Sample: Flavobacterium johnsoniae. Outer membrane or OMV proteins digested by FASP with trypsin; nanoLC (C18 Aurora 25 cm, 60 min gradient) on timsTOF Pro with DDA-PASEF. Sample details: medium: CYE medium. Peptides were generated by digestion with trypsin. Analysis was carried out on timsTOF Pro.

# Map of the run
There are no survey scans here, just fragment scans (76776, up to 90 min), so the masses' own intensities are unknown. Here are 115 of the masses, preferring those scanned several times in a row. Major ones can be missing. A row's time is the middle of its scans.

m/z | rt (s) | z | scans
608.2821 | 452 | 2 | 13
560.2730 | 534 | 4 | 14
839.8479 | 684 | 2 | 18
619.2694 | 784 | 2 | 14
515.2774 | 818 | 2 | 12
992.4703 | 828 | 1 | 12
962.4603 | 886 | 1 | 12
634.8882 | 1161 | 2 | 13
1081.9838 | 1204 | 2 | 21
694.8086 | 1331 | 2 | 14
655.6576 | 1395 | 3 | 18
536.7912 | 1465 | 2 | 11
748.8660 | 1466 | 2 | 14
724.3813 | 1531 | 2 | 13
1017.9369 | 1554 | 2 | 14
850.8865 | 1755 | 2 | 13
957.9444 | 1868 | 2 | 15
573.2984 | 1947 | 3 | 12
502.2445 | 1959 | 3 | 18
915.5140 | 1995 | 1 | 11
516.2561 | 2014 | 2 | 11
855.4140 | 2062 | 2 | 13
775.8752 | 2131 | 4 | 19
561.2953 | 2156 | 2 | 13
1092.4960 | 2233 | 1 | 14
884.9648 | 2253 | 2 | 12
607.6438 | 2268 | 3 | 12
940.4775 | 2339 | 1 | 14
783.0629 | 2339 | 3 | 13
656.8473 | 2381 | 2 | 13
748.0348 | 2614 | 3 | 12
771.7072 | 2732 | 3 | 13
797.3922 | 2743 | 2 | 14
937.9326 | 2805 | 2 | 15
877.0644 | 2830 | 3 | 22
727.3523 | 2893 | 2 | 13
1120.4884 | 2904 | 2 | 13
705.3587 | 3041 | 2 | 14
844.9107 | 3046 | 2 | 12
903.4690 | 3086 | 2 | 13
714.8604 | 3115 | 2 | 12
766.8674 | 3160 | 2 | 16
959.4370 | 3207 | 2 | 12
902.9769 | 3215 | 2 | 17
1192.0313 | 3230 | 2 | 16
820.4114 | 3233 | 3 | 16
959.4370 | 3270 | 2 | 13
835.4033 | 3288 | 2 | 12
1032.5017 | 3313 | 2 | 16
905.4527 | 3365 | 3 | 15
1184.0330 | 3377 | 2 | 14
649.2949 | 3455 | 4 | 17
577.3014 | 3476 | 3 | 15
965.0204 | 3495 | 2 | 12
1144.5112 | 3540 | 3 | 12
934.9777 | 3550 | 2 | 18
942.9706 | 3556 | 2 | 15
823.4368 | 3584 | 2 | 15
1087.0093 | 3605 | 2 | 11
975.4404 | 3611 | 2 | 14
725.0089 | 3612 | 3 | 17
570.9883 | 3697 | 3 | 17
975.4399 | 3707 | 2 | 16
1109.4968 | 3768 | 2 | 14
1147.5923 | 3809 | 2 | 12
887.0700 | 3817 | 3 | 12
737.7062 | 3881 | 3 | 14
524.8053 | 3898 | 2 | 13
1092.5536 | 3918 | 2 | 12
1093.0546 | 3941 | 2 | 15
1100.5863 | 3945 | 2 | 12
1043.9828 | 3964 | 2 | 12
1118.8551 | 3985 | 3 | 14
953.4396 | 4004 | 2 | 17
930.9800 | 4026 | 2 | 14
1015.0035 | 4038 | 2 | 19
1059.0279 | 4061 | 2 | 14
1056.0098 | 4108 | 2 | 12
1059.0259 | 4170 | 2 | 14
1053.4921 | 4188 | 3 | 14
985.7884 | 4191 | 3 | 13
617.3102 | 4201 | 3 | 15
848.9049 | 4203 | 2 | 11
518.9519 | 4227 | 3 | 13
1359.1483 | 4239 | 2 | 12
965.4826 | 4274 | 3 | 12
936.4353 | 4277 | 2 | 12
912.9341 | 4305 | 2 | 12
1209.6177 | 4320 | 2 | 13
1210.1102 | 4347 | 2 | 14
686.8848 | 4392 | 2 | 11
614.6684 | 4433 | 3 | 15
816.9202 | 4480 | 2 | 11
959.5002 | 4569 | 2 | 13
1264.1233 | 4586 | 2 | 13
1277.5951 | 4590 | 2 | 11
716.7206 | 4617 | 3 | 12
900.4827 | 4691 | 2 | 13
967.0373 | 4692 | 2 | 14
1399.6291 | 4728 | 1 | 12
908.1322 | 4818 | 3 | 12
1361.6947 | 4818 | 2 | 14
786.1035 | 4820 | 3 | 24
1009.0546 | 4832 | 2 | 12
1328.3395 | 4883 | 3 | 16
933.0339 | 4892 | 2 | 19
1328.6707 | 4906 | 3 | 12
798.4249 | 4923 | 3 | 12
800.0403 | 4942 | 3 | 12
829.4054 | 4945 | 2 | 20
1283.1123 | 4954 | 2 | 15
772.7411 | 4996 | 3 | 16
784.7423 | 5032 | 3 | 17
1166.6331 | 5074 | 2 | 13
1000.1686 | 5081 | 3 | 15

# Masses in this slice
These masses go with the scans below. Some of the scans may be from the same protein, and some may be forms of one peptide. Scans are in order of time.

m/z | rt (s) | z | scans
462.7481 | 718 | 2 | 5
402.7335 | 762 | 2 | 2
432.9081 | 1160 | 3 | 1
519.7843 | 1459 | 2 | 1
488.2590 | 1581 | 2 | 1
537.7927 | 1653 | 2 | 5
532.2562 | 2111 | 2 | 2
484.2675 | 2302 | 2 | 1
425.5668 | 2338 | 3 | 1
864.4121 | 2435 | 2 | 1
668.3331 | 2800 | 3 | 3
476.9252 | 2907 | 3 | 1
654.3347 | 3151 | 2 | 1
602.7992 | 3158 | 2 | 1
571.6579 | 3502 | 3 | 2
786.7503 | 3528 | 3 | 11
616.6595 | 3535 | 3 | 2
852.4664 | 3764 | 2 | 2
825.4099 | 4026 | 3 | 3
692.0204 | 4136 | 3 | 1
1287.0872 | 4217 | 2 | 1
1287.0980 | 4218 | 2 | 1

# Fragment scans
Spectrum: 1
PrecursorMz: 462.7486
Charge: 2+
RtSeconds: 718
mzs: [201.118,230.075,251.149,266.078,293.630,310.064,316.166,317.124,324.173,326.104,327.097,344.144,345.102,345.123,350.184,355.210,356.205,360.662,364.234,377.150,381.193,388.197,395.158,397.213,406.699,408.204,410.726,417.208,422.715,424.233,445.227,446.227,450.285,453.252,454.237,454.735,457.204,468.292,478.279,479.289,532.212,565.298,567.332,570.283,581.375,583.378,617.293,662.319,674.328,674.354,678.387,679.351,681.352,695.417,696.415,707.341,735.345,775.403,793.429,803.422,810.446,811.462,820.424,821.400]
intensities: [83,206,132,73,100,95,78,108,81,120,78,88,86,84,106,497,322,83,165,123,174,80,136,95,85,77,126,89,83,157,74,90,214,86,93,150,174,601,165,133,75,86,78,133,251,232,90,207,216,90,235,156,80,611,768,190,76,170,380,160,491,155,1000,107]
Potential peptides: {"NDNLLHAK": "99%"}
Protein: Outer membrane protein beta-barrel domain-containing protein (Fjoh_1789, A5FIZ8)
Fragment matches: 355.210: y3+, 468.292: y4+, 581.375: y5+, 695.417: y6+, 810.446: y7+, 230.075: b2+, 457.204: b4+, 570.283: b5+, 707.341: b6+, 450.285: y4-H2O+, 678.387: y6-NH3+, 793.429: y7-NH3+, 397.213: y7-NH3++, 326.104: b3-H2O+, 327.097: b3-NH3+, 679.351: a6+, 454.237: precursor-NH3++, 364.234: int LLH, 478.279: int NLLH

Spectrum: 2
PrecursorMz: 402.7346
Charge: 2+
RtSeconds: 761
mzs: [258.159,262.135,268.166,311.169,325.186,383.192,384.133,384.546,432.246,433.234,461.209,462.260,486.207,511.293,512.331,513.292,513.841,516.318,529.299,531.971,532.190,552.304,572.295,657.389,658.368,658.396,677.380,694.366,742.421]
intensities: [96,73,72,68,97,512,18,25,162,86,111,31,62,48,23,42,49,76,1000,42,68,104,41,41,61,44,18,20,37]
Potential peptides: {"FKPGIDK": "98%"}
Protein: DUF4136 domain-containing protein (SAMN05444388_11386, A0A1M6S526)
Fragment matches: 262.135: y2+, 432.246: y4+, 529.299: y5+, 657.389: y6+, 658.368: b6+, 511.293: y5-H2O+, 258.159: b2-H2O+, 268.166: int PGI, 383.192: int PGID

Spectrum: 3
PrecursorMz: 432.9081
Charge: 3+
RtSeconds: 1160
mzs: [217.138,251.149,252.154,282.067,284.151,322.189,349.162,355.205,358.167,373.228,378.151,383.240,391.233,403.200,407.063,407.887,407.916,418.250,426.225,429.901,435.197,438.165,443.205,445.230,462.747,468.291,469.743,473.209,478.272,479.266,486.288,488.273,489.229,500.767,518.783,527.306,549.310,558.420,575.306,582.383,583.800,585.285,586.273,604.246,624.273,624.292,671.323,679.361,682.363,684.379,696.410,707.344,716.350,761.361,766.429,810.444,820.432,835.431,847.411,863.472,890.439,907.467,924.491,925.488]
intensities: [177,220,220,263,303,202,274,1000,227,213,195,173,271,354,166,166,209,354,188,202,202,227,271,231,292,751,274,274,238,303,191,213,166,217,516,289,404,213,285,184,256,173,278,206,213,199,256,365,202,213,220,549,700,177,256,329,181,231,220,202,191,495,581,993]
Relative to scan 1, this peptide measures about 372.22 Da heavier. The peaks in common include scan 1's y3+, y4+ and y7+.
Potential peptides: {"LMKNDNLLHAK": "98%"}
Protein: Outer membrane protein beta-barrel domain-containing protein (Fjoh_1789, A5FIZ8)
Fragment matches: 355.205: y3+, 468.291: y4+, 810.444: y7+, 924.491: y8+, 462.747: y8++, 373.228: b3+, 716.350: b6+, 907.467: y8-NH3+, 583.800: y10-NH3++, 925.488: b8-NH3+, 217.138: a2+, 322.189: int LHA

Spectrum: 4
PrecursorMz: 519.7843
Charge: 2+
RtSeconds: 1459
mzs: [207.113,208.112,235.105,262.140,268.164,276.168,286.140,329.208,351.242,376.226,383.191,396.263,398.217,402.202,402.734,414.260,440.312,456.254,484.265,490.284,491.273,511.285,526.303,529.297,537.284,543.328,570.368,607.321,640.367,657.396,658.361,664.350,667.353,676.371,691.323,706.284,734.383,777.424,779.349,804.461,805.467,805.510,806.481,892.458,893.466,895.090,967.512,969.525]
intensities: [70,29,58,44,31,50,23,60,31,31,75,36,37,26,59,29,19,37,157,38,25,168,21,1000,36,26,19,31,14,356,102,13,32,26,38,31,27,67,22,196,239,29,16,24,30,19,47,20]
Relative to scan 2, the neutral mass is about 234.10 Da heavier. Shared peaks include that scan's y2+, y5+ and y6+. Shifted by that mass: scan 2's b6+ to 892.458 (b8+ here).
Potential peptides: {"AYFKPGIDK": "99%"}
Protein: DUF4136 domain-containing protein (SAMN05444388_11386, A0A1M6S526)
Fragment matches: 262.140: y2+, 529.297: y5+, 657.396: y6+, 804.461: y7+, 402.734: y7++, 967.512: y8+, 484.265: y8++, 235.105: b2+, 607.321: b5+, 664.350: b6+, 777.424: b7+, 892.458: b8+, 208.112: y4-NH3++, 511.285: y5-H2O+, 640.367: y6-NH3+, 207.113: a2+, 268.164: int PGI, 276.168: int FK, 286.140: int GID, 383.191: int PGID

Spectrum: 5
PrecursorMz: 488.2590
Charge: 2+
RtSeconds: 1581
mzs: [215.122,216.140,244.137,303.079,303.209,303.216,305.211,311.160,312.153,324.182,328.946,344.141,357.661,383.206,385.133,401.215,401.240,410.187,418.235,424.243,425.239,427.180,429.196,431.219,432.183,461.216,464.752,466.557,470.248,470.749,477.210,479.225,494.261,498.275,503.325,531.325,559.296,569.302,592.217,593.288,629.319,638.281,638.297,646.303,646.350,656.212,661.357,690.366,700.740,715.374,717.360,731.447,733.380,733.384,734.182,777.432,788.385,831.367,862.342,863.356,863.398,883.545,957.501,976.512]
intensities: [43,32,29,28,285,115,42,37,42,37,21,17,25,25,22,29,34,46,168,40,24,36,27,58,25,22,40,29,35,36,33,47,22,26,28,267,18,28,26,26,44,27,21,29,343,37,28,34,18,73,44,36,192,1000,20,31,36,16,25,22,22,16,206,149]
Potential peptides: {"EISDLDKR": "99%"}
Protein: DUF4136 domain-containing protein (SAMN05444388_11386, A0A1M6S526)
Fragment matches: 303.216: y2+, 418.235: y3+, 531.325: y4+, 646.350: y5+, 733.384: y6+, 401.215: y3-NH3+, 629.319: y5-NH3+, 715.374: y6-H2O+, 312.153: b3-H2O+, 427.180: b4-H2O+

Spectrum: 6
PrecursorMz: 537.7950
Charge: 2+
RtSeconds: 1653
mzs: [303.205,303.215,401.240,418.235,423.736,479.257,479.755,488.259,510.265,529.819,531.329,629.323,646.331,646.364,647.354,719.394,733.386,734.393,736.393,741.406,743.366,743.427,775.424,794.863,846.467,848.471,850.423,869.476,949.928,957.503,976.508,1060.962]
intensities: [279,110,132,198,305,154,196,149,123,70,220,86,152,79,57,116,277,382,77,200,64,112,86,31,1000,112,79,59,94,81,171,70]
Relative to scan 5, this peptide measures about 99.07 Da heavier. Shared peaks include scan 5's y2+, y3+, y4+, y5+ and y6+.
Potential peptides: {"VEISDLDKR": "99%"}
Protein: DUF4136 domain-containing protein (SAMN05444388_11386, A0A1M6S526)
Fragment matches: 303.215: y2+, 418.235: y3+, 531.329: y4+, 646.364: y5+, 733.386: y6+, 846.467: y7+, 423.736: y7++, 488.259: y8++, 629.323: y5-NH3+, 957.503: y8-H2O+, 479.257: y8-H2O++

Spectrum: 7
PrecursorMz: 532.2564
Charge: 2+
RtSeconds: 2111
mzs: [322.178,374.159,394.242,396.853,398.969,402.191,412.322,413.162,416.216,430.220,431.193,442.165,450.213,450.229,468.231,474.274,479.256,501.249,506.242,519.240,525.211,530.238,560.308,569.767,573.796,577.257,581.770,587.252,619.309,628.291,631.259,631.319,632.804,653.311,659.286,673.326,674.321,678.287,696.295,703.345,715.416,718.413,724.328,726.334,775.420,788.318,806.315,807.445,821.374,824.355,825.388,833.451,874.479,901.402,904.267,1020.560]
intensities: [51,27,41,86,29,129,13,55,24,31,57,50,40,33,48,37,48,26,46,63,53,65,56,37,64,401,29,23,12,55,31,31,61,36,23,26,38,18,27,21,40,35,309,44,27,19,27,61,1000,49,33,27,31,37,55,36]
Potential peptides: {"EIPFEGESR": "95%"}
Protein: 2,3-bisphosphoglycerate-independent phosphoglycerate mutase (gpmI, A5FJ26)
Fragment matches: 577.257: y5+, 724.328: y6+, 821.374: y7+, 673.326: b6+, 431.193: y4-NH3+, 402.191: y7-H2O++, 322.178: b3-H2O+

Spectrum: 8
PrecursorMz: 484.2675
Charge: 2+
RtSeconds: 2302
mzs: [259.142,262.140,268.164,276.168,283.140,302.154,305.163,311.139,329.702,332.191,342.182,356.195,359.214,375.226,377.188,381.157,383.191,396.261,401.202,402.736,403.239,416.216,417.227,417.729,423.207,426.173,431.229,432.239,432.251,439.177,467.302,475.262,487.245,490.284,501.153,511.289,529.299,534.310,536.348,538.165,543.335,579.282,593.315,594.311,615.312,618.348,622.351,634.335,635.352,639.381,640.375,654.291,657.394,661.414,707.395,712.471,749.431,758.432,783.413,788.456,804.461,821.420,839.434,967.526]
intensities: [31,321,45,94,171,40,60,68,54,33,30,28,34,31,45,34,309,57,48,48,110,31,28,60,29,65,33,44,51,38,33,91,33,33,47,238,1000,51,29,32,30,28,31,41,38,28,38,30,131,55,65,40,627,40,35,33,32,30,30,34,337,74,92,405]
Relative to scan 4, this peptide measures about 71.03 Da lighter. The peaks in common include that scan's y2+, y5+, y6+, y7+ and y7++. Shifted by that mass: that scan's b6+ to 593.315 (b5+ here), b8+ to 821.420 (b7+ here).
Potential peptides: {"YFKPGIDK": "99%"}
Protein: DUF4136 domain-containing protein (SAMN05444388_11386, A0A1M6S526)
Fragment matches: 262.140: y2+, 375.226: y3+, 432.239: y4+, 529.299: y5+, 657.394: y6+, 804.461: y7+, 402.736: y7++, 311.139: b2+, 593.315: b5+, 821.420: b7+, 511.289: y5-H2O+, 639.381: y6-H2O+, 640.375: y6-NH3+, 283.140: a2+, 475.262: precursor-H2O++, 967.526: precursor+, 268.164: int PGI, 383.191: int PGID, 396.261: int KPGI

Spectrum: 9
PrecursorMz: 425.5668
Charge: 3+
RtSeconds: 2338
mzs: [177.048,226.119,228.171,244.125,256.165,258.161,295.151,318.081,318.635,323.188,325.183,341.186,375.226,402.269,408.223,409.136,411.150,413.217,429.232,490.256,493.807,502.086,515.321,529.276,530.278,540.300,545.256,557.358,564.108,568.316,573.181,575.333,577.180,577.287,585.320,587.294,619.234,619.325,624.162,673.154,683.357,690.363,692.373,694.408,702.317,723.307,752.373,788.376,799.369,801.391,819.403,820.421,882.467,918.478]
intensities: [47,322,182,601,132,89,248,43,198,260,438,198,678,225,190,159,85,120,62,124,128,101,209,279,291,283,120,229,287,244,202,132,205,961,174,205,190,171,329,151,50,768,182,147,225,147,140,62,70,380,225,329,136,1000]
Potential peptides: {"IDKVEISDLDK": "99%"}
Protein: DUF4136 domain-containing protein (SAMN05444388_11386, A0A1M6S526)
Fragment matches: 375.226: y3+, 490.256: y4+, 577.287: y5+, 690.363: y6+, 819.403: y7+, 918.478: y8+, 585.320: b5+, 244.125: y2-H2O+, 801.391: y7-H2O+, 882.467: b8-H2O+, 429.232: int VEIS

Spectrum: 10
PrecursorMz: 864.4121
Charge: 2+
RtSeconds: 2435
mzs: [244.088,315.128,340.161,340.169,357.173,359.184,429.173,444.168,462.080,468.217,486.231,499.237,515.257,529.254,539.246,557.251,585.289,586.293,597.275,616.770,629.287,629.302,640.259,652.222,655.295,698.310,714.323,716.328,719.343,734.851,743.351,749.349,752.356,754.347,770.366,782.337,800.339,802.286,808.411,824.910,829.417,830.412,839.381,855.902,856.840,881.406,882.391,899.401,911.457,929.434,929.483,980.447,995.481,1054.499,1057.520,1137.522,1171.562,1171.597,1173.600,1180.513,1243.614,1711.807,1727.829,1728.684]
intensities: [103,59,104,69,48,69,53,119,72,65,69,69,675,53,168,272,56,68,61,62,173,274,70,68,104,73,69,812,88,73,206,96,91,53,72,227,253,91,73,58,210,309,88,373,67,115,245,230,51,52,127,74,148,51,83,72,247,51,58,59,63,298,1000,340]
Potential peptides: {"EINEANEVLSNPENR": "99%"}
Protein: Chaperone DnaJ domain protein (Fjoh_2374, A5FHB1)
Fragment matches: 515.257: y4+, 629.302: y5+, 716.328: y6+, 829.417: y7+, 1057.520: y9+, 1171.562: y10+, 586.293: y10++, 743.351: y13++, 357.173: b3+, 557.251: b5+, 800.339: b7+, 899.401: b8+, 698.310: y6-H2O+, 911.457: y8-NH3+, 734.851: y13-NH3++, 468.217: b4-H2O+, 539.246: b5-H2O+, 782.337: b7-H2O+, 881.406: b8-H2O+, 882.391: b8-NH3+, 995.481: b9-NH3+, 855.902: precursor-NH3++, 315.128: int NEA, 429.173: int NEAN, 444.168: int EANE

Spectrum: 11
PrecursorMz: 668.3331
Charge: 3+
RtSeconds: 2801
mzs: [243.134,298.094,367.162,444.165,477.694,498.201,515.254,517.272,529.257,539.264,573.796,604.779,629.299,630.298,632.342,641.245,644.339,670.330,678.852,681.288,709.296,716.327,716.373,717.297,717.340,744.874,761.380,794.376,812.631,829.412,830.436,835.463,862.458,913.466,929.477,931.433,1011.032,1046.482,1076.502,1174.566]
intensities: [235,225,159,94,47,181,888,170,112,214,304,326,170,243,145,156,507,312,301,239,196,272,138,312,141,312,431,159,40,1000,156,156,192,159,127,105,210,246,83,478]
Relative to scan 10, this peptide measures about 275.17 Da heavier. The peaks in common include scan 10's y4+, y5+, y6+ and y7+. Moved by the same mass: scan 10's b3+ to 632.342 (b5+ here), b8+ to 1174.566 (b10+ here).
Potential peptides: {"FKEINEANEVLSNPENR": "90%"}
Protein: Chaperone DnaJ domain protein (Fjoh_2374, A5FHB1)
Fragment matches: 515.254: y4+, 629.299: y5+, 716.327: y6+, 829.412: y7+, 529.257: y9++, 632.342: b5+, 761.380: b6+, 1174.566: b10+, 644.339: b11++, 744.874: b13++, 678.852: b12-H2O++, 243.134: int EI

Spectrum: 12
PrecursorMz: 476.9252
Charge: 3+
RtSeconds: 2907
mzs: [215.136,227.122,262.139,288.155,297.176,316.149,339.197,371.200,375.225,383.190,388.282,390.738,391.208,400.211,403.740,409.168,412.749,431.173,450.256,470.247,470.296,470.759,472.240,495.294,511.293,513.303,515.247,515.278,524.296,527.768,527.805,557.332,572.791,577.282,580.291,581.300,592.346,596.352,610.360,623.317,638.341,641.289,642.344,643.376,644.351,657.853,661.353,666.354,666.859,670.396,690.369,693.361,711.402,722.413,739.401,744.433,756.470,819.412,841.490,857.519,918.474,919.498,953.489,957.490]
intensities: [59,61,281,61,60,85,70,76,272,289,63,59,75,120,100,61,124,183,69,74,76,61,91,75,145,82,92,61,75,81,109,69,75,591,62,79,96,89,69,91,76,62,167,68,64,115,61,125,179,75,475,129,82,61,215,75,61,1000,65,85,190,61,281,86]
Against scan 9, the neutral mass is about 154.08 Da heavier. The peaks in common include scan 9's y3+, y5+, y6+, y7+ and y8+. Shifted by that mass: that scan's b5+ to 739.401 (b7+ here).
Potential peptides: {"PGIDKVEISDLDK": "99%"}
Protein: DUF4136 domain-containing protein (SAMN05444388_11386, A0A1M6S526)
Fragment matches: 262.139: y2+, 375.225: y3+, 577.282: y5+, 690.369: y6+, 819.412: y7+, 918.474: y8+, 581.300: y10++, 666.354: y12++, 383.190: b4+, 511.293: b5+, 610.360: b6+, 739.401: b7+, 527.768: b10++, 472.240: y4-H2O+, 515.278: y9-NH3++, 572.791: y10-NH3++, 657.853: y12-NH3++, 592.346: b6-H2O+, 711.402: a7+, 316.149: int ISD, 470.296: int KVEI, 666.859: y12++ 13C

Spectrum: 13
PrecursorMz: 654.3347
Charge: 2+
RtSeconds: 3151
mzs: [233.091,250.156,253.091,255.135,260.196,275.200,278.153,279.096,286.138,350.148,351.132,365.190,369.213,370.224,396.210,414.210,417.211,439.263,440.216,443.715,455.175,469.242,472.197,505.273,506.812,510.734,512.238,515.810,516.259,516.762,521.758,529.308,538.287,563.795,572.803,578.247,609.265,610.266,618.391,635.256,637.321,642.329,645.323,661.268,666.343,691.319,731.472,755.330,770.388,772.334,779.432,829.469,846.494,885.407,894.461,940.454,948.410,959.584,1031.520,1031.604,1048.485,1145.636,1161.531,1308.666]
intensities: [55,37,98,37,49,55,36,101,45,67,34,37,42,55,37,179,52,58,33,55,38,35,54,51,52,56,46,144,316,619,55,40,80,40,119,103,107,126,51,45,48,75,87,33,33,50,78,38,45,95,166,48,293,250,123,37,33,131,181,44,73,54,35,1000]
Potential peptides: {"YIHDLQDYIK": "99%"}
Protein: 2,3-bisphosphoglycerate-independent phosphoglycerate mutase (gpmI, A5FJ26)
Fragment matches: 260.196: y2+, 538.287: y4+, 666.343: y5+, 779.432: y6+, 894.461: y7+, 1031.520: y8+, 516.259: y8++, 572.803: y9++, 414.210: b3+, 642.329: b5+, 770.388: b6+, 885.407: b7+, 1048.485: b8+, 563.795: y9-H2O++, 396.210: b3-H2O+, 645.323: precursor-H2O++

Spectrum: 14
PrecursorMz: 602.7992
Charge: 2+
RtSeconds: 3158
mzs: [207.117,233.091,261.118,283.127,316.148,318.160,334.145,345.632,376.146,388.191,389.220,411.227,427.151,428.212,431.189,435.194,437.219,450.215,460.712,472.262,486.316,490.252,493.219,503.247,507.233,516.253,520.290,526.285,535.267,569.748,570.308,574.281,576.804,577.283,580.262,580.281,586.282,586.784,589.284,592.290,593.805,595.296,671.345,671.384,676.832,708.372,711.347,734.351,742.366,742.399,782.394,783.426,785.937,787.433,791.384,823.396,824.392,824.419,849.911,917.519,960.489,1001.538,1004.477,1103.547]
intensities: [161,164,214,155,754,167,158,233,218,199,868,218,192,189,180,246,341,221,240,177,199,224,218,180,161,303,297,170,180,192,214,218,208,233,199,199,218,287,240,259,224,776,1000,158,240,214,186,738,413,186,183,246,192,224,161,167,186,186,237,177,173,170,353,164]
Potential peptides: {"TVDFAPYKTY": "99%"}
Protein: DUF4136 domain-containing protein (SAMN05444388_11386, A0A1M6S526)
Fragment matches: 283.127: y2+, 411.227: y3+, 574.281: y4+, 671.345: y5+, 742.366: y6+, 1004.477: y8+, 1103.547: y9+, 316.148: b3+, 516.253: b5-H2O+, 503.247: b9-H2O++, 389.220: int PYK, 431.189: int DFAP

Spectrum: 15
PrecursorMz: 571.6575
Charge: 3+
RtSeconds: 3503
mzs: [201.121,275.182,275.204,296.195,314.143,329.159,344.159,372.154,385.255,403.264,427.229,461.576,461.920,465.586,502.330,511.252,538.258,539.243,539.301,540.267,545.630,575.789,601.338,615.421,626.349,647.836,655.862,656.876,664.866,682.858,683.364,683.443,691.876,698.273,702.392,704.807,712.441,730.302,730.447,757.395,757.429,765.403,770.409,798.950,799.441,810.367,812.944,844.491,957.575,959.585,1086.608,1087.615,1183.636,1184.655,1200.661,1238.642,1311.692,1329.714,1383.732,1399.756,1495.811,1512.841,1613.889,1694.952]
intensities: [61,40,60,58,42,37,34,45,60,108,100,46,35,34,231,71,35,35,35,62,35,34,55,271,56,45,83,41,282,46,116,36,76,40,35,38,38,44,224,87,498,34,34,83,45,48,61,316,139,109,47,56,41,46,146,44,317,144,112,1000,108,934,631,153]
Potential peptides: {"VTLAQNELNDLVQKK": "99%"}
Protein: Outer membrane protein beta-barrel domain-containing protein (Fjoh_1789, A5FIZ8)
Fragment matches: 403.264: y3+, 502.330: y4+, 615.421: y5+, 730.447: y6+, 844.491: y7+, 957.575: y8+, 1086.608: y9+, 1200.661: y10+, 664.866: y11++, 1399.756: y12+, 1512.841: y13+, 1613.889: y14+, 201.121: b2+, 385.255: y3-H2O+, 712.441: y6-H2O+, 1183.636: y10-NH3+, 1311.692: y11-NH3+, 655.862: y11-H2O++, 1495.811: y13-NH3+, 296.195: b3-H2O+, 372.154: int QNE, 427.229: int LAQN, 1087.615: y9+ 13C

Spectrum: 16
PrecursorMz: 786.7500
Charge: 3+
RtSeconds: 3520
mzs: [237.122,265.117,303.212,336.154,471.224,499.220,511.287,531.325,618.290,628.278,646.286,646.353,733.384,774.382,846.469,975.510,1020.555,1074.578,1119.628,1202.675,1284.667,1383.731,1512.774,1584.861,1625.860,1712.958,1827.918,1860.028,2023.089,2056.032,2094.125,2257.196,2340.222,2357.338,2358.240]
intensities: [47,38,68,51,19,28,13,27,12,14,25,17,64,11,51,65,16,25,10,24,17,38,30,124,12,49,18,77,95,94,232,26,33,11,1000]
Compared with scan 6, this peptide measures about 1283.65 Da heavier. Shared peaks include scan 6's y2+, y4+, y5+, y6+ and y7+.
Potential peptides: {"TYAYFKPGIDKVEISDLDKR": "99%"}
Protein: DUF4136 domain-containing protein (SAMN05444388_11386, A0A1M6S526)
Fragment matches: 303.212: y2+, 531.325: y4+, 646.353: y5+, 733.384: y6+, 846.469: y7+, 975.510: y8+, 1074.578: y9+, 1202.675: y10+, 1584.861: y14+, 1712.958: y15+, 1860.028: y16+, 2023.089: y17+, 2094.125: y18+, 2257.196: y19+, 265.117: b2+, 336.154: b3+, 499.220: b4+, 646.286: b5+, 774.382: b6+, 1284.667: b11+, 1383.731: b12+, 1512.774: b13+, 1625.860: b14+, 1827.918: b16+, 2056.032: b18+, 628.278: b5-H2O+, 237.122: a2+, 471.224: a4+, 618.290: a5+, 2358.240: precursor+, 511.287: int PGIDK

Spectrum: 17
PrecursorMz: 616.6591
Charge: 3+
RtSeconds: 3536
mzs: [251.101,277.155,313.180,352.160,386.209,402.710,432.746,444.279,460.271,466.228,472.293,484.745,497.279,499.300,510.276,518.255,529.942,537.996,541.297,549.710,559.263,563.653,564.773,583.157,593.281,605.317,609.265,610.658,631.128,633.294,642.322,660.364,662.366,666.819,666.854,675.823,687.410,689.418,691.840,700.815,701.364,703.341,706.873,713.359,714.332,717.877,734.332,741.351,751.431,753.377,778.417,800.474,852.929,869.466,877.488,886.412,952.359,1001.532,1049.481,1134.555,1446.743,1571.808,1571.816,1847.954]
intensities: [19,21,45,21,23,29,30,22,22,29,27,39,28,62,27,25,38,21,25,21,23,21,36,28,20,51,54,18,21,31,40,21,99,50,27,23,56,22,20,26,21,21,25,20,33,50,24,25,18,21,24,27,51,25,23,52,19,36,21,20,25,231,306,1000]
Potential peptides: {"YIHDLQDYIKDTPVK": "99%"}
Protein: 2,3-bisphosphoglycerate-independent phosphoglycerate mutase (gpmI, A5FJ26)
Fragment matches: 444.279: y4+, 687.410: y6+, 800.474: y7+, 660.364: y11++, 717.877: y12++, 1571.808: y13+, 277.155: b2+, 642.322: b5+, 753.377: b12++, 541.297: y5-H2O+, 610.658: precursor-H2O+++, 1847.954: precursor+

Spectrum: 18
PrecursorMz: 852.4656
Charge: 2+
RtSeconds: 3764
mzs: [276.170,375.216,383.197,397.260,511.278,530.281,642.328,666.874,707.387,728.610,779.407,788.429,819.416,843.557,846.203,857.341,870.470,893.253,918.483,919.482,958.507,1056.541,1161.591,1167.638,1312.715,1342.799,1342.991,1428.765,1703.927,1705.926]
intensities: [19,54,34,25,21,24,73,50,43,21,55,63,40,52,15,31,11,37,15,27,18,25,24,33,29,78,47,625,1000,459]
Compared with scan 12, the neutral mass is about 275.16 Da heavier. Recurring here: scan 12's y3+, y7+ and y8+.
Potential peptides: {"FKPGIDKVEISDLDK": "80%"}
Protein: DUF4136 domain-containing protein (SAMN05444388_11386, A0A1M6S526), if the peptide is right
Fragment matches: 375.216: y3+, 819.416: y7+, 918.483: y8+, 1161.591: y10+, 1428.765: y13+, 276.170: b2+, 779.407: b14++, 1703.927: precursor+

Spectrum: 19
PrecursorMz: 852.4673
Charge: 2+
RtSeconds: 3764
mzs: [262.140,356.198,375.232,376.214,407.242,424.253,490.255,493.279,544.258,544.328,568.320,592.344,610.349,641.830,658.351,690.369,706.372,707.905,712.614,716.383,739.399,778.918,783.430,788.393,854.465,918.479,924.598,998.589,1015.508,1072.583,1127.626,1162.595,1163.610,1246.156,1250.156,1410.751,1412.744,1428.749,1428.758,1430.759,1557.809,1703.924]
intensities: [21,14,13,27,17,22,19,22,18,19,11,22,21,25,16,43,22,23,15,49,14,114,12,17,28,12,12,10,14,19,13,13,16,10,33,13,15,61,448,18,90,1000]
Compared with scan 12, the neutral mass is about 275.17 Da heavier. Recurring here: that scan's y2+, y6+ and y8+. Shifted by that mass: that scan's b4+ to 658.351 (b6+ here).
Potential peptides: {"FKPGIDKVEISDLDK": "99%"}
Protein: DUF4136 domain-containing protein (SAMN05444388_11386, A0A1M6S526)
Fragment matches: 262.140: y2+, 490.255: y4+, 690.369: y6+, 918.479: y8+, 1428.758: y13+, 778.918: y14++, 658.351: b6+, 1127.626: b10+, 1557.809: b14+, 1410.751: y13-H2O+, 706.372: y13-NH3++, 356.198: b3-NH3+, 1703.924: precursor+

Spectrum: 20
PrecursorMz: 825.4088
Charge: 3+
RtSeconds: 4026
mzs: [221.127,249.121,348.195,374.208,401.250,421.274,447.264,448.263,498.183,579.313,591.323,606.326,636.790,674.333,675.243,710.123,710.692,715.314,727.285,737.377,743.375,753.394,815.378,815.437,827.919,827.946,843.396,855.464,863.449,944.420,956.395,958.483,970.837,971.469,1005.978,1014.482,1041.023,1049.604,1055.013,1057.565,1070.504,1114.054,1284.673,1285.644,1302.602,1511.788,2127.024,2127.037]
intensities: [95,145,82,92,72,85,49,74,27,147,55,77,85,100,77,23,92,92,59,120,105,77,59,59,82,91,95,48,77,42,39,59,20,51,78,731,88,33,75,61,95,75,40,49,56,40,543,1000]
Potential peptides: {"TFVVN(deam)GDQTNLEVNSIHLTESR": "35%"}
Protein: Outer membrane protein beta-barrel domain-containing protein (Fjoh_1789, A5FIZ8), if the peptide is right
Fragment matches: 855.464: y7+, 1284.673: y11+, 1511.788: y13+, 1014.482: y18++, 2127.037: y19+, 249.121: b2+, 348.195: b3+, 447.264: b4+, 1005.978: y18-NH3++, 1055.013: y19-H2O++, 1302.602: b12-NH3+, 221.127: a2+

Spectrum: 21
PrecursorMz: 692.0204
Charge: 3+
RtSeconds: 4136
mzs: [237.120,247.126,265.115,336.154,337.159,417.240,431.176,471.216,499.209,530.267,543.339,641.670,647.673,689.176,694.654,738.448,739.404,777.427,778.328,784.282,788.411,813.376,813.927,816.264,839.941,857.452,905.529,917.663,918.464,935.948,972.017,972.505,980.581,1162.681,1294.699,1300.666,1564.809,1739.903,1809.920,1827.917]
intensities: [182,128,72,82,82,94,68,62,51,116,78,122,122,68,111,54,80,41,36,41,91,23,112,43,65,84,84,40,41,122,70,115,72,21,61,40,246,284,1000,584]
Compared with scan 16, the neutral mass is about 284.19 Da lighter. Recurring here: scan 16's b2+, b3+, b4+ and b16+. Shifted by that mass: scan 16's y14+ to 1300.666 (y12+ here), y18+ to 1809.920 (y16+ here).
Potential peptides: {"TYAYFKPGIDKVEISDLD": "75%"}
Protein: DUF4136 domain-containing protein (SAMN05444388_11386, A0A1M6S526), if the peptide is right
Fragment matches: 247.126: y2+, 918.464: y8+, 1300.666: y12+, 788.411: y14++, 1809.920: y16+, 265.115: b2+, 336.154: b3+, 499.209: b4+, 1827.917: b16+, 431.176: y4-H2O+, 237.120: a2+

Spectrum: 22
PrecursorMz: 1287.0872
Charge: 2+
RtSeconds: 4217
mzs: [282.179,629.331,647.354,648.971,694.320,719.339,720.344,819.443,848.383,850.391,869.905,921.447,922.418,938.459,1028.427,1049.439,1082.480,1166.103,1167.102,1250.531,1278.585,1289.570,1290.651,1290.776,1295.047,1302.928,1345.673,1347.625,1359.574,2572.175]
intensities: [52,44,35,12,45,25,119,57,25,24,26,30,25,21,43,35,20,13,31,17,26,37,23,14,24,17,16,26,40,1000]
Potential peptides: {"SILNEYEANDTIQYAEPC(cam)LSDK": "60%"}
Protein: DUF4265 domain-containing protein (SAMN05444388_110150, A0A1M5SWG0), if the peptide is right
Fragment matches: 719.339: y6+, 848.383: y7+, 1082.480: y9+, 720.344: b6+, 1250.531: b11+, 1278.585: precursor-NH3++

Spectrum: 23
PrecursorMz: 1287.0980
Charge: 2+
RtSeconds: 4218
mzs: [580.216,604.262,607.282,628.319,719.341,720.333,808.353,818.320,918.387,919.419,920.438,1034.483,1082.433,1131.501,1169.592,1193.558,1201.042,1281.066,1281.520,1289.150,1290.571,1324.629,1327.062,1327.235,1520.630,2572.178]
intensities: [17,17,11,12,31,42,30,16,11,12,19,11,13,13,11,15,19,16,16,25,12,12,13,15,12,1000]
Potential peptides: {"SILNEYEANDTIQYAEPC(cam)LSDK": "60%"}
Protein: DUF4265 domain-containing protein (SAMN05444388_110150, A0A1M5SWG0), if the peptide is right
Fragment matches: 719.341: y6+, 919.419: y8+, 920.438: b8+, 1034.483: b9+, 1131.501: b10-H2O+

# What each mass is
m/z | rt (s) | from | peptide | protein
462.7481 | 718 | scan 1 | NDNLLHAK | Outer membrane protein beta-barrel domain-containing protein (A5FIZ8)
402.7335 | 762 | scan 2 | FKPGIDK | DUF4136 domain-containing protein (A0A1M6S526)
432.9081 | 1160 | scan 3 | LMKNDNLLHAK | Outer membrane protein beta-barrel domain-containing protein (A5FIZ8)
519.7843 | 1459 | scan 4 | AYFKPGIDK | DUF4136 domain-containing protein (A0A1M6S526)
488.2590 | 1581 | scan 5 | EISDLDKR | DUF4136 domain-containing protein (A0A1M6S526)
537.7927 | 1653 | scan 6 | VEISDLDKR | DUF4136 domain-containing protein (A0A1M6S526)
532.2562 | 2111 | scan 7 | EIPFEGESR | gpmI
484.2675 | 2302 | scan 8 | YFKPGIDK | DUF4136 domain-containing protein (A0A1M6S526)
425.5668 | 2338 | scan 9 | IDKVEISDLDK | DUF4136 domain-containing protein (A0A1M6S526)
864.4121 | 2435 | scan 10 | EINEANEVLSNPENR | Chaperone DnaJ domain protein (A5FHB1)
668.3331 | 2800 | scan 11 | FKEINEANEVLSNPENR | Chaperone DnaJ domain protein (A5FHB1)
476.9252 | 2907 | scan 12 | PGIDKVEISDLDK | DUF4136 domain-containing protein (A0A1M6S526)
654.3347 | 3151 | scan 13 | YIHDLQDYIK | gpmI
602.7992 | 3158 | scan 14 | TVDFAPYKTY | DUF4136 domain-containing protein (A0A1M6S526)
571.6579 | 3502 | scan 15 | VTLAQNELNDLVQKK | Outer membrane protein beta-barrel domain-containing protein (A5FIZ8)
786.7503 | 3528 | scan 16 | TYAYFKPGIDKVEISDLDKR | DUF4136 domain-containing protein (A0A1M6S526)
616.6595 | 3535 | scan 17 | YIHDLQDYIKDTPVK | gpmI
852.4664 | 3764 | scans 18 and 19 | FKPGIDKVEISDLDK | DUF4136 domain-containing protein (A0A1M6S526)
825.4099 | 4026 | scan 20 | TFVVN(deam)GDQTNLEVNSIHLTESR (only a guess) | Outer membrane protein beta-barrel domain-containing protein (A5FIZ8), if the peptide is right
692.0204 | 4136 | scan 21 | TYAYFKPGIDKVEISDLD (uncertain) | DUF4136 domain-containing protein (A0A1M6S526), if the peptide is right
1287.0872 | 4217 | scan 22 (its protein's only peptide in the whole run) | SILNEYEANDTIQYAEPC(cam)LSDK (uncertain) | DUF4265 domain-containing protein (A0A1M5SWG0), if the peptide is right (rests on one peptide)
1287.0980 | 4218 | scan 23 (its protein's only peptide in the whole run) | SILNEYEANDTIQYAEPC(cam)LSDK (uncertain) | DUF4265 domain-containing protein (A0A1M5SWG0), if the peptide is right (rests on one peptide)

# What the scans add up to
- Scans 1, 3 and 15: 3 peptides of Outer membrane protein beta-barrel domain-containing protein (Fjoh_1789, A5FIZ8). These scans cover residues 87-101 and 176-186 of its 342 residues. Scan 20 may belong here too.
- Scans 2, 4, 5, 6, 8, 9, 12, 14, 16 and 19: 10 peptides of DUF4136 domain-containing protein (SAMN05444388_11386, A0A1M6S526). These scans cover residues 30-57 of its 178 residues. Scans 18 and 21 may belong here too.
- Scans 7, 13 and 17: 3 peptides of 2,3-bisphosphoglycerate-independent phosphoglycerate mutase (gpmI, A5FJ26). These scans cover residues 162-176 and 345-353 of its 505 residues.
- Scans 10 and 11: 2 peptides of Chaperone DnaJ domain protein (Fjoh_2374, A5FHB1). These scans cover residues 47-63 of its 306 residues.